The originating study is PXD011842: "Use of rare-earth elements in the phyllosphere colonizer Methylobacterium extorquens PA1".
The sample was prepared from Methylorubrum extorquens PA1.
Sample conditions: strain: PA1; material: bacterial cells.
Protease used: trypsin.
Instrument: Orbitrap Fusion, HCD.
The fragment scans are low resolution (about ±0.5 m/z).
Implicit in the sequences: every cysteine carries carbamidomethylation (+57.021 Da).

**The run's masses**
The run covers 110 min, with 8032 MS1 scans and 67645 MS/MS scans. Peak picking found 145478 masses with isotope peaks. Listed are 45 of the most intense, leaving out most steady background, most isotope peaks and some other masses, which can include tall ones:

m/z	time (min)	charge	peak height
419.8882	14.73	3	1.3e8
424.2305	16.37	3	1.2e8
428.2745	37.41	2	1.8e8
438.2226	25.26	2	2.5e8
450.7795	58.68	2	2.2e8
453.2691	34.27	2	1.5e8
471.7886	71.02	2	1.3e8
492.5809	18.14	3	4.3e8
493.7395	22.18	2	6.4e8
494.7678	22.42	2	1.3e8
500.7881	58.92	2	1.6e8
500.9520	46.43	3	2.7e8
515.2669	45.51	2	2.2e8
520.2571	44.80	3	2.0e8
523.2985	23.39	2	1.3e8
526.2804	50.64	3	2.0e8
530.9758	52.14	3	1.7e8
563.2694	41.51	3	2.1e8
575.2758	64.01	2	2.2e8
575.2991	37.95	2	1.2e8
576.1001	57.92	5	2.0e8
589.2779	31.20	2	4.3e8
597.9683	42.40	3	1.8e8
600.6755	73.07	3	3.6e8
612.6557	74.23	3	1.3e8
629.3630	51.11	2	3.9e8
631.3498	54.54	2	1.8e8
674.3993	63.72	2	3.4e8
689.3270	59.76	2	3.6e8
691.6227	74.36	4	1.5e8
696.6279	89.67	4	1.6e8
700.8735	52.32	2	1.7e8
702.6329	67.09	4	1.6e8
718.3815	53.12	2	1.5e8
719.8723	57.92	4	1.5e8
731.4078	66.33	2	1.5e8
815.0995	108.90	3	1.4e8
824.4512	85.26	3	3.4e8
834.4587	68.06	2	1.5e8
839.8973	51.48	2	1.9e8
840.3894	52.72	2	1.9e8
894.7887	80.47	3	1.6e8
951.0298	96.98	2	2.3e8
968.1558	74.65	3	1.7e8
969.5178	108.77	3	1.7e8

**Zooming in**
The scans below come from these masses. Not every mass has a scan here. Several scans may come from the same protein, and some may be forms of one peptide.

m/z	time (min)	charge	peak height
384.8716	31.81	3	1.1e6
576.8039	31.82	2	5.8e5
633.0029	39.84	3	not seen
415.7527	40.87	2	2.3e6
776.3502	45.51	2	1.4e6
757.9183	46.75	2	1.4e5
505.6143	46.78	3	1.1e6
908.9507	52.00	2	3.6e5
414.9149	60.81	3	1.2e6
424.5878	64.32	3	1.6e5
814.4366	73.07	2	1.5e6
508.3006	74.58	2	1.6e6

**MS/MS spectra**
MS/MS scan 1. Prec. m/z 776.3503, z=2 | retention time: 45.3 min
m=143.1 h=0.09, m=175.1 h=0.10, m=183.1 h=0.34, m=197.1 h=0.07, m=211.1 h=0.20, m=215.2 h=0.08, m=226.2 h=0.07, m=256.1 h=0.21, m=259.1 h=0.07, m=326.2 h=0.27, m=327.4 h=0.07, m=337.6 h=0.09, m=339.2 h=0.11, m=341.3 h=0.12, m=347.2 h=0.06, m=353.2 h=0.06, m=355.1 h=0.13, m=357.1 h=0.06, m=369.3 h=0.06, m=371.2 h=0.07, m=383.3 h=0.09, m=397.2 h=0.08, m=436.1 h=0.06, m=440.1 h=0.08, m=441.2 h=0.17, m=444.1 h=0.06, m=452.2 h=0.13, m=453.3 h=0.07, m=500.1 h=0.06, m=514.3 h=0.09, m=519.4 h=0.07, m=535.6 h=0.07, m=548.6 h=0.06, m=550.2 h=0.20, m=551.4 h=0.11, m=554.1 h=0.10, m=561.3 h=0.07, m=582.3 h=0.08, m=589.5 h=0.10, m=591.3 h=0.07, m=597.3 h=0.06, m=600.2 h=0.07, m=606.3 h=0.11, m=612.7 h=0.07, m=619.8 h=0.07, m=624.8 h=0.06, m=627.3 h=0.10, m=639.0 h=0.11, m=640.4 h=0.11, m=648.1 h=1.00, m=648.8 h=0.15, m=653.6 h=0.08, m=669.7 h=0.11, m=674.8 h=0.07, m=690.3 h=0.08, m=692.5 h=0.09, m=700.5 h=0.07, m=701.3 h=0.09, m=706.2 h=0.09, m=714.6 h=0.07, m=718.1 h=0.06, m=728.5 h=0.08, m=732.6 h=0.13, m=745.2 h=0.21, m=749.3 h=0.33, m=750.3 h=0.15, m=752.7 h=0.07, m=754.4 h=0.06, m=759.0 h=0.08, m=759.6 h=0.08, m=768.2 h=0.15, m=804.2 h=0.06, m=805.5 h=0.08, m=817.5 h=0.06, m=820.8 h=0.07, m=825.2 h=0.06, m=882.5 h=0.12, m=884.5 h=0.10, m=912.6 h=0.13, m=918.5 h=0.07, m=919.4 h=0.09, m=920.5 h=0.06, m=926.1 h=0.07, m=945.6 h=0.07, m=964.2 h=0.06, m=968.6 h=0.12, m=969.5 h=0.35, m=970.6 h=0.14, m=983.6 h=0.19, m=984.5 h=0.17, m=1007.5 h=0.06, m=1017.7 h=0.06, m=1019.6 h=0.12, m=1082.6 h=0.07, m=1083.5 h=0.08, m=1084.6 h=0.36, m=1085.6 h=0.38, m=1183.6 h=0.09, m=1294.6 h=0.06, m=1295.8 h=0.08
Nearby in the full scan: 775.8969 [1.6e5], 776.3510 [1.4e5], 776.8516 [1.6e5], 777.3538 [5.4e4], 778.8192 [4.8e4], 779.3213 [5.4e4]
Putative peptide: AADPLDGYGSEEATR (prob. 0.99)
Fragment assignments: 143.1 = b2, 175.1 = y1, 347.2 = y3, 355.1 = b4, 640.4 = b7, 648.1 = y12^2+, 749.3 = y7, 750.3 = y7 M+1, 919.4 = a10, 969.5 = y9, 970.6 = y9 M+1, 1084.6 = y10, 1294.6 = y12

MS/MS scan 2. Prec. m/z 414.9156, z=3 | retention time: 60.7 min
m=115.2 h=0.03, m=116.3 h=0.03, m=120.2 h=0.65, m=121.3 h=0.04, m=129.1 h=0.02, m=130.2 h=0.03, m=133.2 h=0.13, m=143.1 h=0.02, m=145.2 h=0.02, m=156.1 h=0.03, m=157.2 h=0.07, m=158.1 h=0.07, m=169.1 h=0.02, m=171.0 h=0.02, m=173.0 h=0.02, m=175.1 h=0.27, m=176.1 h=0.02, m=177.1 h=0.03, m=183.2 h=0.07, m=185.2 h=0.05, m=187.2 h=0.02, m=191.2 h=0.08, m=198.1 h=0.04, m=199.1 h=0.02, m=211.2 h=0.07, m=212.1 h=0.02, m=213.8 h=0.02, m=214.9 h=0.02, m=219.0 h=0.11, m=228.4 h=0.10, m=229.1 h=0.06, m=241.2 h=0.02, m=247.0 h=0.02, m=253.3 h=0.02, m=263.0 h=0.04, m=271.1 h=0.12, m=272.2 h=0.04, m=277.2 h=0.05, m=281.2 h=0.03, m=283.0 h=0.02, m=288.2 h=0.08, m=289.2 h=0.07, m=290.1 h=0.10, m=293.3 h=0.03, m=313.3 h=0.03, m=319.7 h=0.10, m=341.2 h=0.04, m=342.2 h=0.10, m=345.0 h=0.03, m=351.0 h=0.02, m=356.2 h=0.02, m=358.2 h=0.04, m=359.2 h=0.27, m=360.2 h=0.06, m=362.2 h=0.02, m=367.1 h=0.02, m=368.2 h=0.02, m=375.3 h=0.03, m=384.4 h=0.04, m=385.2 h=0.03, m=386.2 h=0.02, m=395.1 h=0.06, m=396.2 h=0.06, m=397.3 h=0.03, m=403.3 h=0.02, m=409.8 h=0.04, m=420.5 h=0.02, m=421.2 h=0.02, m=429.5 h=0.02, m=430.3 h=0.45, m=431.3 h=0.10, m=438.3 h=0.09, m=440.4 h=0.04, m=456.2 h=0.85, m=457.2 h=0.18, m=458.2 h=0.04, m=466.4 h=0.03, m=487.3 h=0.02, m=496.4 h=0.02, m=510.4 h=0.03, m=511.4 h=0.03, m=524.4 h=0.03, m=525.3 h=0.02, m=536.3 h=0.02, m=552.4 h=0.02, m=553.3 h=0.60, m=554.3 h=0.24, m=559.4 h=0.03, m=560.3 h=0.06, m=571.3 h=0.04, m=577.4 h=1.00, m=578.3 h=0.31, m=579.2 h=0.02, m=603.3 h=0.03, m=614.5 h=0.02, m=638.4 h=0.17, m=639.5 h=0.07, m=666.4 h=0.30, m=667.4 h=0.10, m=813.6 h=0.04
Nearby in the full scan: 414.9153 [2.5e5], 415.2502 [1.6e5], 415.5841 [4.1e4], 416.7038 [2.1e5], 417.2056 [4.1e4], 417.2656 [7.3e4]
Putative peptide: ARIDPIFAALR (prob. 0.99)
Fragment assignments: 120.2 = imm F, 158.1 = y1-17, 175.1 = y1, 271.1 = y2-17, 288.2 = y2, 342.2 = y3-17, 359.2 = y3, 360.2 = y3 M+1, 430.3 = y4, 431.3 = y4 M+1, 438.3 = b4-18, 456.2 = b4, 457.2 = b4 M+1, 553.3 = b5, 554.3 = b5 M+1, 577.4 = y5, 578.3 = y5 M+1, 666.4 = b6, 667.4 = b6 M+1

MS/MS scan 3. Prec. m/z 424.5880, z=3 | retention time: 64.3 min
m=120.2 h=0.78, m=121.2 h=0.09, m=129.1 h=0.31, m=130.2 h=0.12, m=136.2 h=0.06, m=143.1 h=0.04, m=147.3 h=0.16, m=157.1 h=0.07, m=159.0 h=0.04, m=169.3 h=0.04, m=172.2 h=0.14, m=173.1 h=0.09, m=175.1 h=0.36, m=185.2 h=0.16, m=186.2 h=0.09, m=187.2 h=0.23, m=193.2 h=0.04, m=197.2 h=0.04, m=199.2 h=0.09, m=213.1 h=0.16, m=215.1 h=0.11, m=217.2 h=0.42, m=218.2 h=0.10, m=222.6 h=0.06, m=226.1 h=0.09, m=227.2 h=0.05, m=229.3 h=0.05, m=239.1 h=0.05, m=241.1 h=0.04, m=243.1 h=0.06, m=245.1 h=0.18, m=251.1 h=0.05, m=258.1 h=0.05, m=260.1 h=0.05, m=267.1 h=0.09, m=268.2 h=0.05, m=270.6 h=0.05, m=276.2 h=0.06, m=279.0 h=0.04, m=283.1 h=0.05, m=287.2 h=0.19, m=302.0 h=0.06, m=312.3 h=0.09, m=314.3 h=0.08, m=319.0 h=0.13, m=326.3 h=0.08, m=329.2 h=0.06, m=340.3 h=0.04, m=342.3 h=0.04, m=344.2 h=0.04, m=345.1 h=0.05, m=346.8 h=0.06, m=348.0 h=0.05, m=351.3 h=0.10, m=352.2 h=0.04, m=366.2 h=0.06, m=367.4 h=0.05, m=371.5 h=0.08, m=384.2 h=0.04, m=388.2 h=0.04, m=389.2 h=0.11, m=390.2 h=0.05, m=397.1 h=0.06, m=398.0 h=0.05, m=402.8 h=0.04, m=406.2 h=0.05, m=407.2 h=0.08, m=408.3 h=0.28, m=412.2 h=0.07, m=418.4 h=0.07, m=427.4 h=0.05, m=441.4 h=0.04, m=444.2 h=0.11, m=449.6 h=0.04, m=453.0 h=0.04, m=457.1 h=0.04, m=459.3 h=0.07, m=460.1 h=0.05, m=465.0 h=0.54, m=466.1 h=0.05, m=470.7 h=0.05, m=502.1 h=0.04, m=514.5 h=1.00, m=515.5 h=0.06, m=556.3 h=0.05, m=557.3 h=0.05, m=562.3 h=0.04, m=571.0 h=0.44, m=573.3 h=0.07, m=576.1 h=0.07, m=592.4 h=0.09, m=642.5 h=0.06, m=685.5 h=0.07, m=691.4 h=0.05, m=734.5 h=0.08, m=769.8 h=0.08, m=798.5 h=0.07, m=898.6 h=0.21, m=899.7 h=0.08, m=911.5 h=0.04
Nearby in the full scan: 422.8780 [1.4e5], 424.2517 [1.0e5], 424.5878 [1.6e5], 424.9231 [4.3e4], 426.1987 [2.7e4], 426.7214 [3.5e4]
Putative peptide: MLVLLEEIRR (prob. 0.99)
Fragment assignments: 175.1 = y1, 217.2 = a2, 245.1 = b2, 287.2 = y4^2+, 344.2 = b3, 408.3 = y6^2+, 444.2 = y3, 465.0 = y7^2+, 514.5 = y8^2+, 571.0 = y9^2+, 573.3 = y4

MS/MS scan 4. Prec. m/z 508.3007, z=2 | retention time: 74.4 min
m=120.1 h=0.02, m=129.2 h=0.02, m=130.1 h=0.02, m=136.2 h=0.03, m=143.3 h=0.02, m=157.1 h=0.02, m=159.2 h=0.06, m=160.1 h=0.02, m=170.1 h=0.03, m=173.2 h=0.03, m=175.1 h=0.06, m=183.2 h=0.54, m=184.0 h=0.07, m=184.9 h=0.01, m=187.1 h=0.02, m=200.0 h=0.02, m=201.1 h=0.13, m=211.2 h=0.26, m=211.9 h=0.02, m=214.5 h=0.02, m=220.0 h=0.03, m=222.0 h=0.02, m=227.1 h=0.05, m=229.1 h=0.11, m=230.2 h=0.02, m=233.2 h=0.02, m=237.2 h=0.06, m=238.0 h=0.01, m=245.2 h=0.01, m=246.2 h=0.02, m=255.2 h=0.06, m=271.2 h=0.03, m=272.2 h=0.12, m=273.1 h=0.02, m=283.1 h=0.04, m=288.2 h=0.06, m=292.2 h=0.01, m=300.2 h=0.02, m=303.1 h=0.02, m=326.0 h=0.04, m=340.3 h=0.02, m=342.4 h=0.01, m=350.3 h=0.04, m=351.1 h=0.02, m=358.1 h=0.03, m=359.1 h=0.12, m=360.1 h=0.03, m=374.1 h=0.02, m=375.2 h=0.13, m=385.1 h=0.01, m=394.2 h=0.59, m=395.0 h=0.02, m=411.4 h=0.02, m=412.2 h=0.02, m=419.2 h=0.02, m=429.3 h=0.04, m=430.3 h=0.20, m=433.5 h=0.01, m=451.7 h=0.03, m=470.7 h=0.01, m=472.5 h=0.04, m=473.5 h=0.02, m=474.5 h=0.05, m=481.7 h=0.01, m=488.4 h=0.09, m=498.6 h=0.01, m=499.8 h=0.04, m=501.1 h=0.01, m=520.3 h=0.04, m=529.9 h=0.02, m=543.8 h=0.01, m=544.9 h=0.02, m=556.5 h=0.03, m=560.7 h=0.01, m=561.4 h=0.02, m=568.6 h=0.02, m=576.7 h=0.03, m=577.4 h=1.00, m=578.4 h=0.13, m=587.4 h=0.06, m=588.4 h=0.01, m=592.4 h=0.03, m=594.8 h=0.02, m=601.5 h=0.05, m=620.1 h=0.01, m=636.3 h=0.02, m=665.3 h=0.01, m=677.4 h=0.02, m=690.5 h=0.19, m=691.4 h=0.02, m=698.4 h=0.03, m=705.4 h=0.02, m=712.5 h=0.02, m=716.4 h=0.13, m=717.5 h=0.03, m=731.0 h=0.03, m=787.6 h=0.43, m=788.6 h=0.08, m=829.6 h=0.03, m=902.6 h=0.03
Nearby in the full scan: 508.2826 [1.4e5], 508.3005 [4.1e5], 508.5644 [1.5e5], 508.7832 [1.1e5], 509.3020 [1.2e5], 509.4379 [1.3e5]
Relative to scan 2, this peptide measures about 227.14 Da lighter. Shared peaks include scan 2's y1, y2, y3, y4 and y5. Moved by the same mass: scan 2's b4 to 229.1 (b2 here).
Putative peptide: IDPIFAALR (prob. 0.99)
Fragment assignments: 120.1 = imm F, 157.1 = y1-18, 175.1 = y1, 201.1 = a2, 211.2 = b2-18, 229.1 = b2, 271.2 = y2-17, 288.2 = y2, 359.1 = y3, 360.1 = y3 M+1, 394.2 = y7^2+, 430.3 = y4, 451.7 = y8^2+, 577.4 = y5, 578.4 = y5 M+1, 690.5 = y6, 691.4 = y6 M+1, 787.6 = y7, 788.6 = y7 M+1

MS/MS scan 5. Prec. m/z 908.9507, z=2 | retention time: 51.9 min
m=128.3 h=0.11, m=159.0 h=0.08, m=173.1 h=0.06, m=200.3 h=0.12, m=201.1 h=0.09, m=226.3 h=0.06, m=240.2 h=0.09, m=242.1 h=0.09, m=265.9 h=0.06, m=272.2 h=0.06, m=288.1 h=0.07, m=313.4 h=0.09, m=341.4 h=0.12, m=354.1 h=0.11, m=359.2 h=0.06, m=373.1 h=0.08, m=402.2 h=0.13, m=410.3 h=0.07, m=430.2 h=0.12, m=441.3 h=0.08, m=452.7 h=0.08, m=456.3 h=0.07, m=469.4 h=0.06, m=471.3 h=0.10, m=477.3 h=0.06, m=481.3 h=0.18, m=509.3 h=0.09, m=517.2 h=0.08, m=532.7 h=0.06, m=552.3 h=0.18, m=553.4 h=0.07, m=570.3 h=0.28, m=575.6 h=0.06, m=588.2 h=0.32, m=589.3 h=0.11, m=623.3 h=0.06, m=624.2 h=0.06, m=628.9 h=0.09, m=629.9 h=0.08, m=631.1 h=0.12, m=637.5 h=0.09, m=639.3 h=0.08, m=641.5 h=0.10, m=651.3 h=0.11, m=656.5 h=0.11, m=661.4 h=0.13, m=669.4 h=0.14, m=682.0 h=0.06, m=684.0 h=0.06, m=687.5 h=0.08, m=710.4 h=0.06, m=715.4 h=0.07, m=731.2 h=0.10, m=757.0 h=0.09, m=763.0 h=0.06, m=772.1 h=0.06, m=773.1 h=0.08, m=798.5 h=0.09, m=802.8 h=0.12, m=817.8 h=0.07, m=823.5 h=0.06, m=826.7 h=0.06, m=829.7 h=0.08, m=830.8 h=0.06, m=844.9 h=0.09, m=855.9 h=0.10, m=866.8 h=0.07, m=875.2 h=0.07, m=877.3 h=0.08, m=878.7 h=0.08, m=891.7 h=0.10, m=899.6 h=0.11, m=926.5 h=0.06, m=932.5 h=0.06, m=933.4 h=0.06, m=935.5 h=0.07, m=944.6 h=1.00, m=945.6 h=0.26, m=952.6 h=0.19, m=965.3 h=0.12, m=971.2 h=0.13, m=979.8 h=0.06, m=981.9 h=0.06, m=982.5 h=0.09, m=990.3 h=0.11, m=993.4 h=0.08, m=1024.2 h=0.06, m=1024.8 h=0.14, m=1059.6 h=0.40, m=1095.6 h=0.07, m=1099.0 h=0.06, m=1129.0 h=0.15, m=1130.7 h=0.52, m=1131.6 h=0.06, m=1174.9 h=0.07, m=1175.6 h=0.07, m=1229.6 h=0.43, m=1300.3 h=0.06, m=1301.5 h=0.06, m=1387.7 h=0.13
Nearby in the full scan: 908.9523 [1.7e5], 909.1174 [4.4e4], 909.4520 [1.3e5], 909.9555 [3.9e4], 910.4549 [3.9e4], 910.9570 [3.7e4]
Putative peptide: VTGTASAVADPSVEELDR (prob. 0.99)
Fragment assignments: 173.1 = a2, 240.2 = b3-18, 272.2 = y2-18, 341.4 = b4-18, 359.2 = b4, 402.2 = a5, 430.2 = b5, 517.2 = b6, 570.3 = b7-18, 588.2 = b7, 589.3 = b7 M+1, 661.4 = y5, 669.4 = b8-18, 687.5 = b8, 926.5 = y8-18, 944.6 = y8, 945.6 = y8 M+1, 952.6 = b11-18, 1059.6 = y9, 1130.7 = y10, 1131.6 = y10 M+1, 1229.6 = y11, 1387.7 = y13

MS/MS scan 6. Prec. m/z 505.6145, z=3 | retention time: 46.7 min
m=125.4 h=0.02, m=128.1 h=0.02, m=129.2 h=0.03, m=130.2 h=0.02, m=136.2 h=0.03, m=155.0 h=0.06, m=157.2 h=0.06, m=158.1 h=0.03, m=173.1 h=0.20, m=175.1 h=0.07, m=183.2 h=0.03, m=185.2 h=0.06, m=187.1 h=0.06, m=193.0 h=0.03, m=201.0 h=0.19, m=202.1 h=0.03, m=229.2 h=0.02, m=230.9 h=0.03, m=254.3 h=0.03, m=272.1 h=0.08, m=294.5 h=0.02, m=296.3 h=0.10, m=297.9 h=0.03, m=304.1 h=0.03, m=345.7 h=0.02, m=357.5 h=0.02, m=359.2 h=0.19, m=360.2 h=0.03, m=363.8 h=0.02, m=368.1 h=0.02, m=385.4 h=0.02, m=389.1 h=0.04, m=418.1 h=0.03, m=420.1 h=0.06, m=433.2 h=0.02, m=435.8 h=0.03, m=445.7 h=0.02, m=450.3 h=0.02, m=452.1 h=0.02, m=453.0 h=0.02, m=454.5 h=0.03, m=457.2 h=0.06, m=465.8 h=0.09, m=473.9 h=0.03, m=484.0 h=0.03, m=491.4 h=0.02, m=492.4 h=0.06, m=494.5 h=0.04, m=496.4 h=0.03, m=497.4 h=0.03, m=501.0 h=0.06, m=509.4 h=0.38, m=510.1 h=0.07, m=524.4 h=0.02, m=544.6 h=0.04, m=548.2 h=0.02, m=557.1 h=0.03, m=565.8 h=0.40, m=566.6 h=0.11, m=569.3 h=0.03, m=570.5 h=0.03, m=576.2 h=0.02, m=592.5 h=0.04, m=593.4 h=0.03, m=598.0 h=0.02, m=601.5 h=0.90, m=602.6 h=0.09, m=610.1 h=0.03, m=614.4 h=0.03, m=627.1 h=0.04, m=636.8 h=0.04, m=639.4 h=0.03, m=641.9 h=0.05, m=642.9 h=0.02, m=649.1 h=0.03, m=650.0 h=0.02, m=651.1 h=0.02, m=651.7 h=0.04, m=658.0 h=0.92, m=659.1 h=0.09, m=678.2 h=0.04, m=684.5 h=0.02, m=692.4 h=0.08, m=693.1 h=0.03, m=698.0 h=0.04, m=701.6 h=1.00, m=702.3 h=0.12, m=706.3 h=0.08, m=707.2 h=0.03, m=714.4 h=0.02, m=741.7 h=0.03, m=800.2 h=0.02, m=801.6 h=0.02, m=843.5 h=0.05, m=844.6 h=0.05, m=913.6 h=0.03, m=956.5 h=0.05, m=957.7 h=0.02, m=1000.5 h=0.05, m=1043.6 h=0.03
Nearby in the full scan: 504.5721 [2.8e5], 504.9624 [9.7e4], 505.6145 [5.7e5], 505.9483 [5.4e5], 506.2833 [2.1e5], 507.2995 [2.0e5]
Putative peptide: LSLALSNGREDLAR (prob. 0.99)
Fragment assignments: 173.1 = a2, 175.1 = y1, 201.0 = b2, 296.3 = b3-18, 359.2 = y3, 360.2 = y3 M+1, 465.8 = y8^2+, 509.4 = y9^2+, 565.8 = y10^2+, 601.5 = y11^2+, 658.0 = y12^2+, 701.6 = y13^2+

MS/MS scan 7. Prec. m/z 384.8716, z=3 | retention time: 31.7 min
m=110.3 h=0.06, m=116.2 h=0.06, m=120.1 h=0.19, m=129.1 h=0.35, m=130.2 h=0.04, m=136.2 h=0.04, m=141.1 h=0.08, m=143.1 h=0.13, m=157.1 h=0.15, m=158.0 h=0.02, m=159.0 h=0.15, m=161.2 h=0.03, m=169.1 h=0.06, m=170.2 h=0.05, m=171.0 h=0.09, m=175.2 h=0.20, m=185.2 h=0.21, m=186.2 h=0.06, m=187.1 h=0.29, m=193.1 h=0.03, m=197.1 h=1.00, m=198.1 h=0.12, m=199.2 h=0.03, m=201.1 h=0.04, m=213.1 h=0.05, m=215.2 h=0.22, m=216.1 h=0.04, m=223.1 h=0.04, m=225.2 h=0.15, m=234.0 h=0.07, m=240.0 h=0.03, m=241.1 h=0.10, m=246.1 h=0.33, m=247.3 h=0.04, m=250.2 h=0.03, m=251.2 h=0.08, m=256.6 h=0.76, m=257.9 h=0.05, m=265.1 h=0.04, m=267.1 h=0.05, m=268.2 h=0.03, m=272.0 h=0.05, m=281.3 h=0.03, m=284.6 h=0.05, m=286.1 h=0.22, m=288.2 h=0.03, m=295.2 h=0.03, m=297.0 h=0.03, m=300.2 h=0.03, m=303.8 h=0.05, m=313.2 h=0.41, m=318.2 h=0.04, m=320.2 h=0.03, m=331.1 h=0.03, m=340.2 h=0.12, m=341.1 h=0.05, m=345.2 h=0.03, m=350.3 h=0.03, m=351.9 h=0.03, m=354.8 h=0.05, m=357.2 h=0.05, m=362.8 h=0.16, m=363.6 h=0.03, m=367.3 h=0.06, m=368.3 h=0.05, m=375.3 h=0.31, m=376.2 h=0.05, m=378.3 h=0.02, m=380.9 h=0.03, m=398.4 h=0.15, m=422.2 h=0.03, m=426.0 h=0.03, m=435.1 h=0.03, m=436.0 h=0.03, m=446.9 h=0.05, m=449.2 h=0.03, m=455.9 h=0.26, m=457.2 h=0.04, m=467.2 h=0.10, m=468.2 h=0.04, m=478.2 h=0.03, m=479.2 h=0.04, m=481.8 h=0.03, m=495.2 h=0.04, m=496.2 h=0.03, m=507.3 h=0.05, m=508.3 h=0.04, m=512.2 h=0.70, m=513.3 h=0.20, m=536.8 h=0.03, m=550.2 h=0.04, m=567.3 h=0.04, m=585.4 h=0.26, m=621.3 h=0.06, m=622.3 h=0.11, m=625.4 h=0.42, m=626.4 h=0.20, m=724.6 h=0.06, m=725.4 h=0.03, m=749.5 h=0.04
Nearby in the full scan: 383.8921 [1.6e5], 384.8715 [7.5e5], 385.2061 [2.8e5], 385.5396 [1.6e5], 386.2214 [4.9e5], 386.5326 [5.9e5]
Putative peptide: EIDAVIHEAR (prob. 0.99)
Fragment assignments: 157.1 = y1-18, 175.2 = y1, 215.2 = a2, 225.2 = b2-18, 246.1 = y2, 256.6 = y4^2+, 313.2 = y5^2+, 340.2 = b3-18, 362.8 = y6^2+, 375.3 = y3, 376.2 = y3 M+1, 398.4 = y7^2+, 455.9 = y8^2+, 512.2 = y4 or y9^2+, 625.4 = y5, 626.4 = y5 M+1

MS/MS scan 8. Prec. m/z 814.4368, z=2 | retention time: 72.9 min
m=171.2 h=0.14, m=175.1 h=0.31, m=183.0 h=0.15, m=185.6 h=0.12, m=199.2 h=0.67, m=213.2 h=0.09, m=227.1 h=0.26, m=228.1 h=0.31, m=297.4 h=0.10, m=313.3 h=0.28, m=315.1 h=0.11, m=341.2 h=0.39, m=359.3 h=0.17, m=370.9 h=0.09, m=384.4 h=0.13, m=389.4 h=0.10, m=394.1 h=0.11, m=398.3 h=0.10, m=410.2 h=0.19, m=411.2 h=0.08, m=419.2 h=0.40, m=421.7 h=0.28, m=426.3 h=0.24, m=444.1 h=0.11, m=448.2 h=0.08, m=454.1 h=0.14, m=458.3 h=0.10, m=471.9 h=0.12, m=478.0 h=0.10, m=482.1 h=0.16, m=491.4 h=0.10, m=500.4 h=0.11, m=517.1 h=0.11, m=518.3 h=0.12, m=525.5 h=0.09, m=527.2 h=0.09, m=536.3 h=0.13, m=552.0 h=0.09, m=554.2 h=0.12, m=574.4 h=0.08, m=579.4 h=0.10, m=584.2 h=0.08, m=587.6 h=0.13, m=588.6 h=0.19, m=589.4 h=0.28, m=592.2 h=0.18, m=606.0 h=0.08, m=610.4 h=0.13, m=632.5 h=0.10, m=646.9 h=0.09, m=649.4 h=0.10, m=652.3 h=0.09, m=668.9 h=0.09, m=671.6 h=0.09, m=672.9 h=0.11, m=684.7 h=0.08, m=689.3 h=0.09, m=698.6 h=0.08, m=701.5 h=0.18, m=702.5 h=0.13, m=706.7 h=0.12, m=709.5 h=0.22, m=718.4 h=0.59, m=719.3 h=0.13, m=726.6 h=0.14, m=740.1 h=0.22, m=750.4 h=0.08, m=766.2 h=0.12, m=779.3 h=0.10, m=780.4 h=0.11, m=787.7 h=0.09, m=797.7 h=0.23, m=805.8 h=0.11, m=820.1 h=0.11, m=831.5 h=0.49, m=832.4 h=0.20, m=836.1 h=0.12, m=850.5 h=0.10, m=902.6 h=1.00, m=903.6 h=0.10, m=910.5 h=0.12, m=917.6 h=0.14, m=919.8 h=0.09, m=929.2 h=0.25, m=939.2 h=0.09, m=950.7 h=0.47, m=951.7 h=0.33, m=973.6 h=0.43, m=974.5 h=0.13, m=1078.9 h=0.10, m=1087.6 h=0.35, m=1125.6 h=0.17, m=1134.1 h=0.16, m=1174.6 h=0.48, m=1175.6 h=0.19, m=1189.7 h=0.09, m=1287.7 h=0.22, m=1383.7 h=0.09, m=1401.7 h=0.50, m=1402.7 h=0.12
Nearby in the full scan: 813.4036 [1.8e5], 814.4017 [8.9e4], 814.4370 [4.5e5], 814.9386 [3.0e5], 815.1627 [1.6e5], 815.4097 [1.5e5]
Putative peptide: IIGGLSNAALEAVEDR (prob. 0.99)
Fragment assignments: 175.1 = y1, 199.2 = a2, 227.1 = b2, 313.3 = a4, 341.2 = b4, 419.2 = y3, 426.3 = a5, 518.3 = y4, 589.4 = y5, 672.9 = y13^2+, 701.5 = y14^2+, 718.4 = y6, 719.3 = y6 M+1, 805.8 = prec-18^2+, 831.5 = y7, 832.4 = y7 M+1, 902.6 = y8, 903.6 = y8 M+1, 910.5 = b10, 973.6 = y9, 974.5 = y9 M+1, 1087.6 = y10, 1174.6 = y11, 1175.6 = y11 M+1, 1287.7 = y12, 1383.7 = y14-18, 1401.7 = y14, 1402.7 = y14 M+1

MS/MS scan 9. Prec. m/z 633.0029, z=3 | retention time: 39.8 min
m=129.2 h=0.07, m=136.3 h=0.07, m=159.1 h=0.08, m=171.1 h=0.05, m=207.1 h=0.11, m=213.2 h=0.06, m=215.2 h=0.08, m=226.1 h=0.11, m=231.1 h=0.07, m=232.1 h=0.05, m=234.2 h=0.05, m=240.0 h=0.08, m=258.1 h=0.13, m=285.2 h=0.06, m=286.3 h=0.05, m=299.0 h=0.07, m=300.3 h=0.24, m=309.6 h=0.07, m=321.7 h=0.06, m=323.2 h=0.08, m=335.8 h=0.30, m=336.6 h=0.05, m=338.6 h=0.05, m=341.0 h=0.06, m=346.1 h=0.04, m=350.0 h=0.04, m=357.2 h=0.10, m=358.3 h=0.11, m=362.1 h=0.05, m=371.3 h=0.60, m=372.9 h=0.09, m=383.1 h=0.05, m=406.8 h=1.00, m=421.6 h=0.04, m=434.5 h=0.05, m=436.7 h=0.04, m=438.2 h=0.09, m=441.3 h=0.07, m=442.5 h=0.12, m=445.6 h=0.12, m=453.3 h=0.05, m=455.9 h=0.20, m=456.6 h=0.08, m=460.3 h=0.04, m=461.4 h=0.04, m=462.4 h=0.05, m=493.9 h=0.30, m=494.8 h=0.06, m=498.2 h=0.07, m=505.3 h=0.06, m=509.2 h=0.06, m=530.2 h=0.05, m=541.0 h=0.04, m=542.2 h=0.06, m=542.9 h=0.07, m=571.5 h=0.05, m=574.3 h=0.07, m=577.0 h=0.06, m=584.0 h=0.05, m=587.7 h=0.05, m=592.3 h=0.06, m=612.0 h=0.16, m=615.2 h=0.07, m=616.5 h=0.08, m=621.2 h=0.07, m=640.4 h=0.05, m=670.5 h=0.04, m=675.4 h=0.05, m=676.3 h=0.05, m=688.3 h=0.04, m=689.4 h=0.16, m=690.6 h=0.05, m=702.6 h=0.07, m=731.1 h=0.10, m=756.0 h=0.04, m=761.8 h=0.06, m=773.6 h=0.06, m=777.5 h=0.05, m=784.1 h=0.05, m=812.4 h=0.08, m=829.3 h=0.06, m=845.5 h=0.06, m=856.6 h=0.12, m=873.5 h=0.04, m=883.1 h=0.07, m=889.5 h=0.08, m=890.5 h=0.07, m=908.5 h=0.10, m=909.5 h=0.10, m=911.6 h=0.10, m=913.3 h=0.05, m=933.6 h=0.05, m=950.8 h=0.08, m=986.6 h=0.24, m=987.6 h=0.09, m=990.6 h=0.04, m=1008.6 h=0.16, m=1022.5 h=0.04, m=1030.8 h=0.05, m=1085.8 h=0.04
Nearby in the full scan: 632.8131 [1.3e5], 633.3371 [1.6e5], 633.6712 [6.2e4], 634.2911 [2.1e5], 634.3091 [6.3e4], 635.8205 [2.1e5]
Putative peptide: RAYAHAAAVPGDLVEAASK (prob. 0.99)
Fragment assignments: 234.2 = y2, 300.3 = b5^2+, 335.8 = b6^2+, 358.3 = y4-18, 371.3 = b7^2+, 406.8 = b8^2+, 445.6 = y9^2+, 456.6 = b9^2+, 462.4 = b4, 493.9 = y10^2+, 505.3 = y5, 670.5 = b6, 812.4 = b8, 889.5 = y9, 911.6 = b9, 986.6 = y10, 987.6 = y10 M+1, 1008.6 = b10, 1085.8 = y11

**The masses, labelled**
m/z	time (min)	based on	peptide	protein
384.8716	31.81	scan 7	EIDAVIHEAR	PspA/IM30 family protein (A0AAX3WIU4)
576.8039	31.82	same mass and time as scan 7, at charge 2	EIDAVIHEAR	PspA/IM30 family protein (A0AAX3WIU4)
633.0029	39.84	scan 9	RAYAHAAAVPGDLVEAASK	Metal-dependent carboxypeptidase (A0AAX3WHS1)
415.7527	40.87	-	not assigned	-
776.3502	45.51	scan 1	AADPLDGYGSEEATR	PspA/IM30 family protein (A0AAX3WIU4)
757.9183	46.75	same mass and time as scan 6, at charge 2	LSLALSNGREDLAR	PspA/IM30 family protein (A0AAX3WIU4)
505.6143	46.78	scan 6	LSLALSNGREDLAR	PspA/IM30 family protein (A0AAX3WIU4)
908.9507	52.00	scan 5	VTGTASAVADPSVEELDR	PspA/IM30 family protein (A0AAX3WIU4)
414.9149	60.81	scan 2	ARIDPIFAALR	Metal-dependent carboxypeptidase (A0AAX3WHS1)
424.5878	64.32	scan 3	MLVLLEEIRR	PspA/IM30 family protein (A0AAX3WIU4)
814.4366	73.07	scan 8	IIGGLSNAALEAVEDR	PspA/IM30 family protein (A0AAX3WIU4)
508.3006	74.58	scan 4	IDPIFAALR	Metal-dependent carboxypeptidase (A0AAX3WHS1)

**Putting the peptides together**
- Scans 1, 3, 5, 6, 7 and 8: 6 peptides of PspA/IM30 family protein (KEC54_03655, A0AAX3WIU4, Methylorubrum extorquens). These scans cover residues 35-44, 176-191, 203-212, 243-256, 314-328 and 342-359 of its 379 residues.
- Scans 2, 4 and 9: 3 peptides of Metal-dependent carboxypeptidase (KEC54_01125, A0AAX3WHS1, Methylorubrum extorquens). These scans cover residues 86-104 and 166-176 of its 497 residues.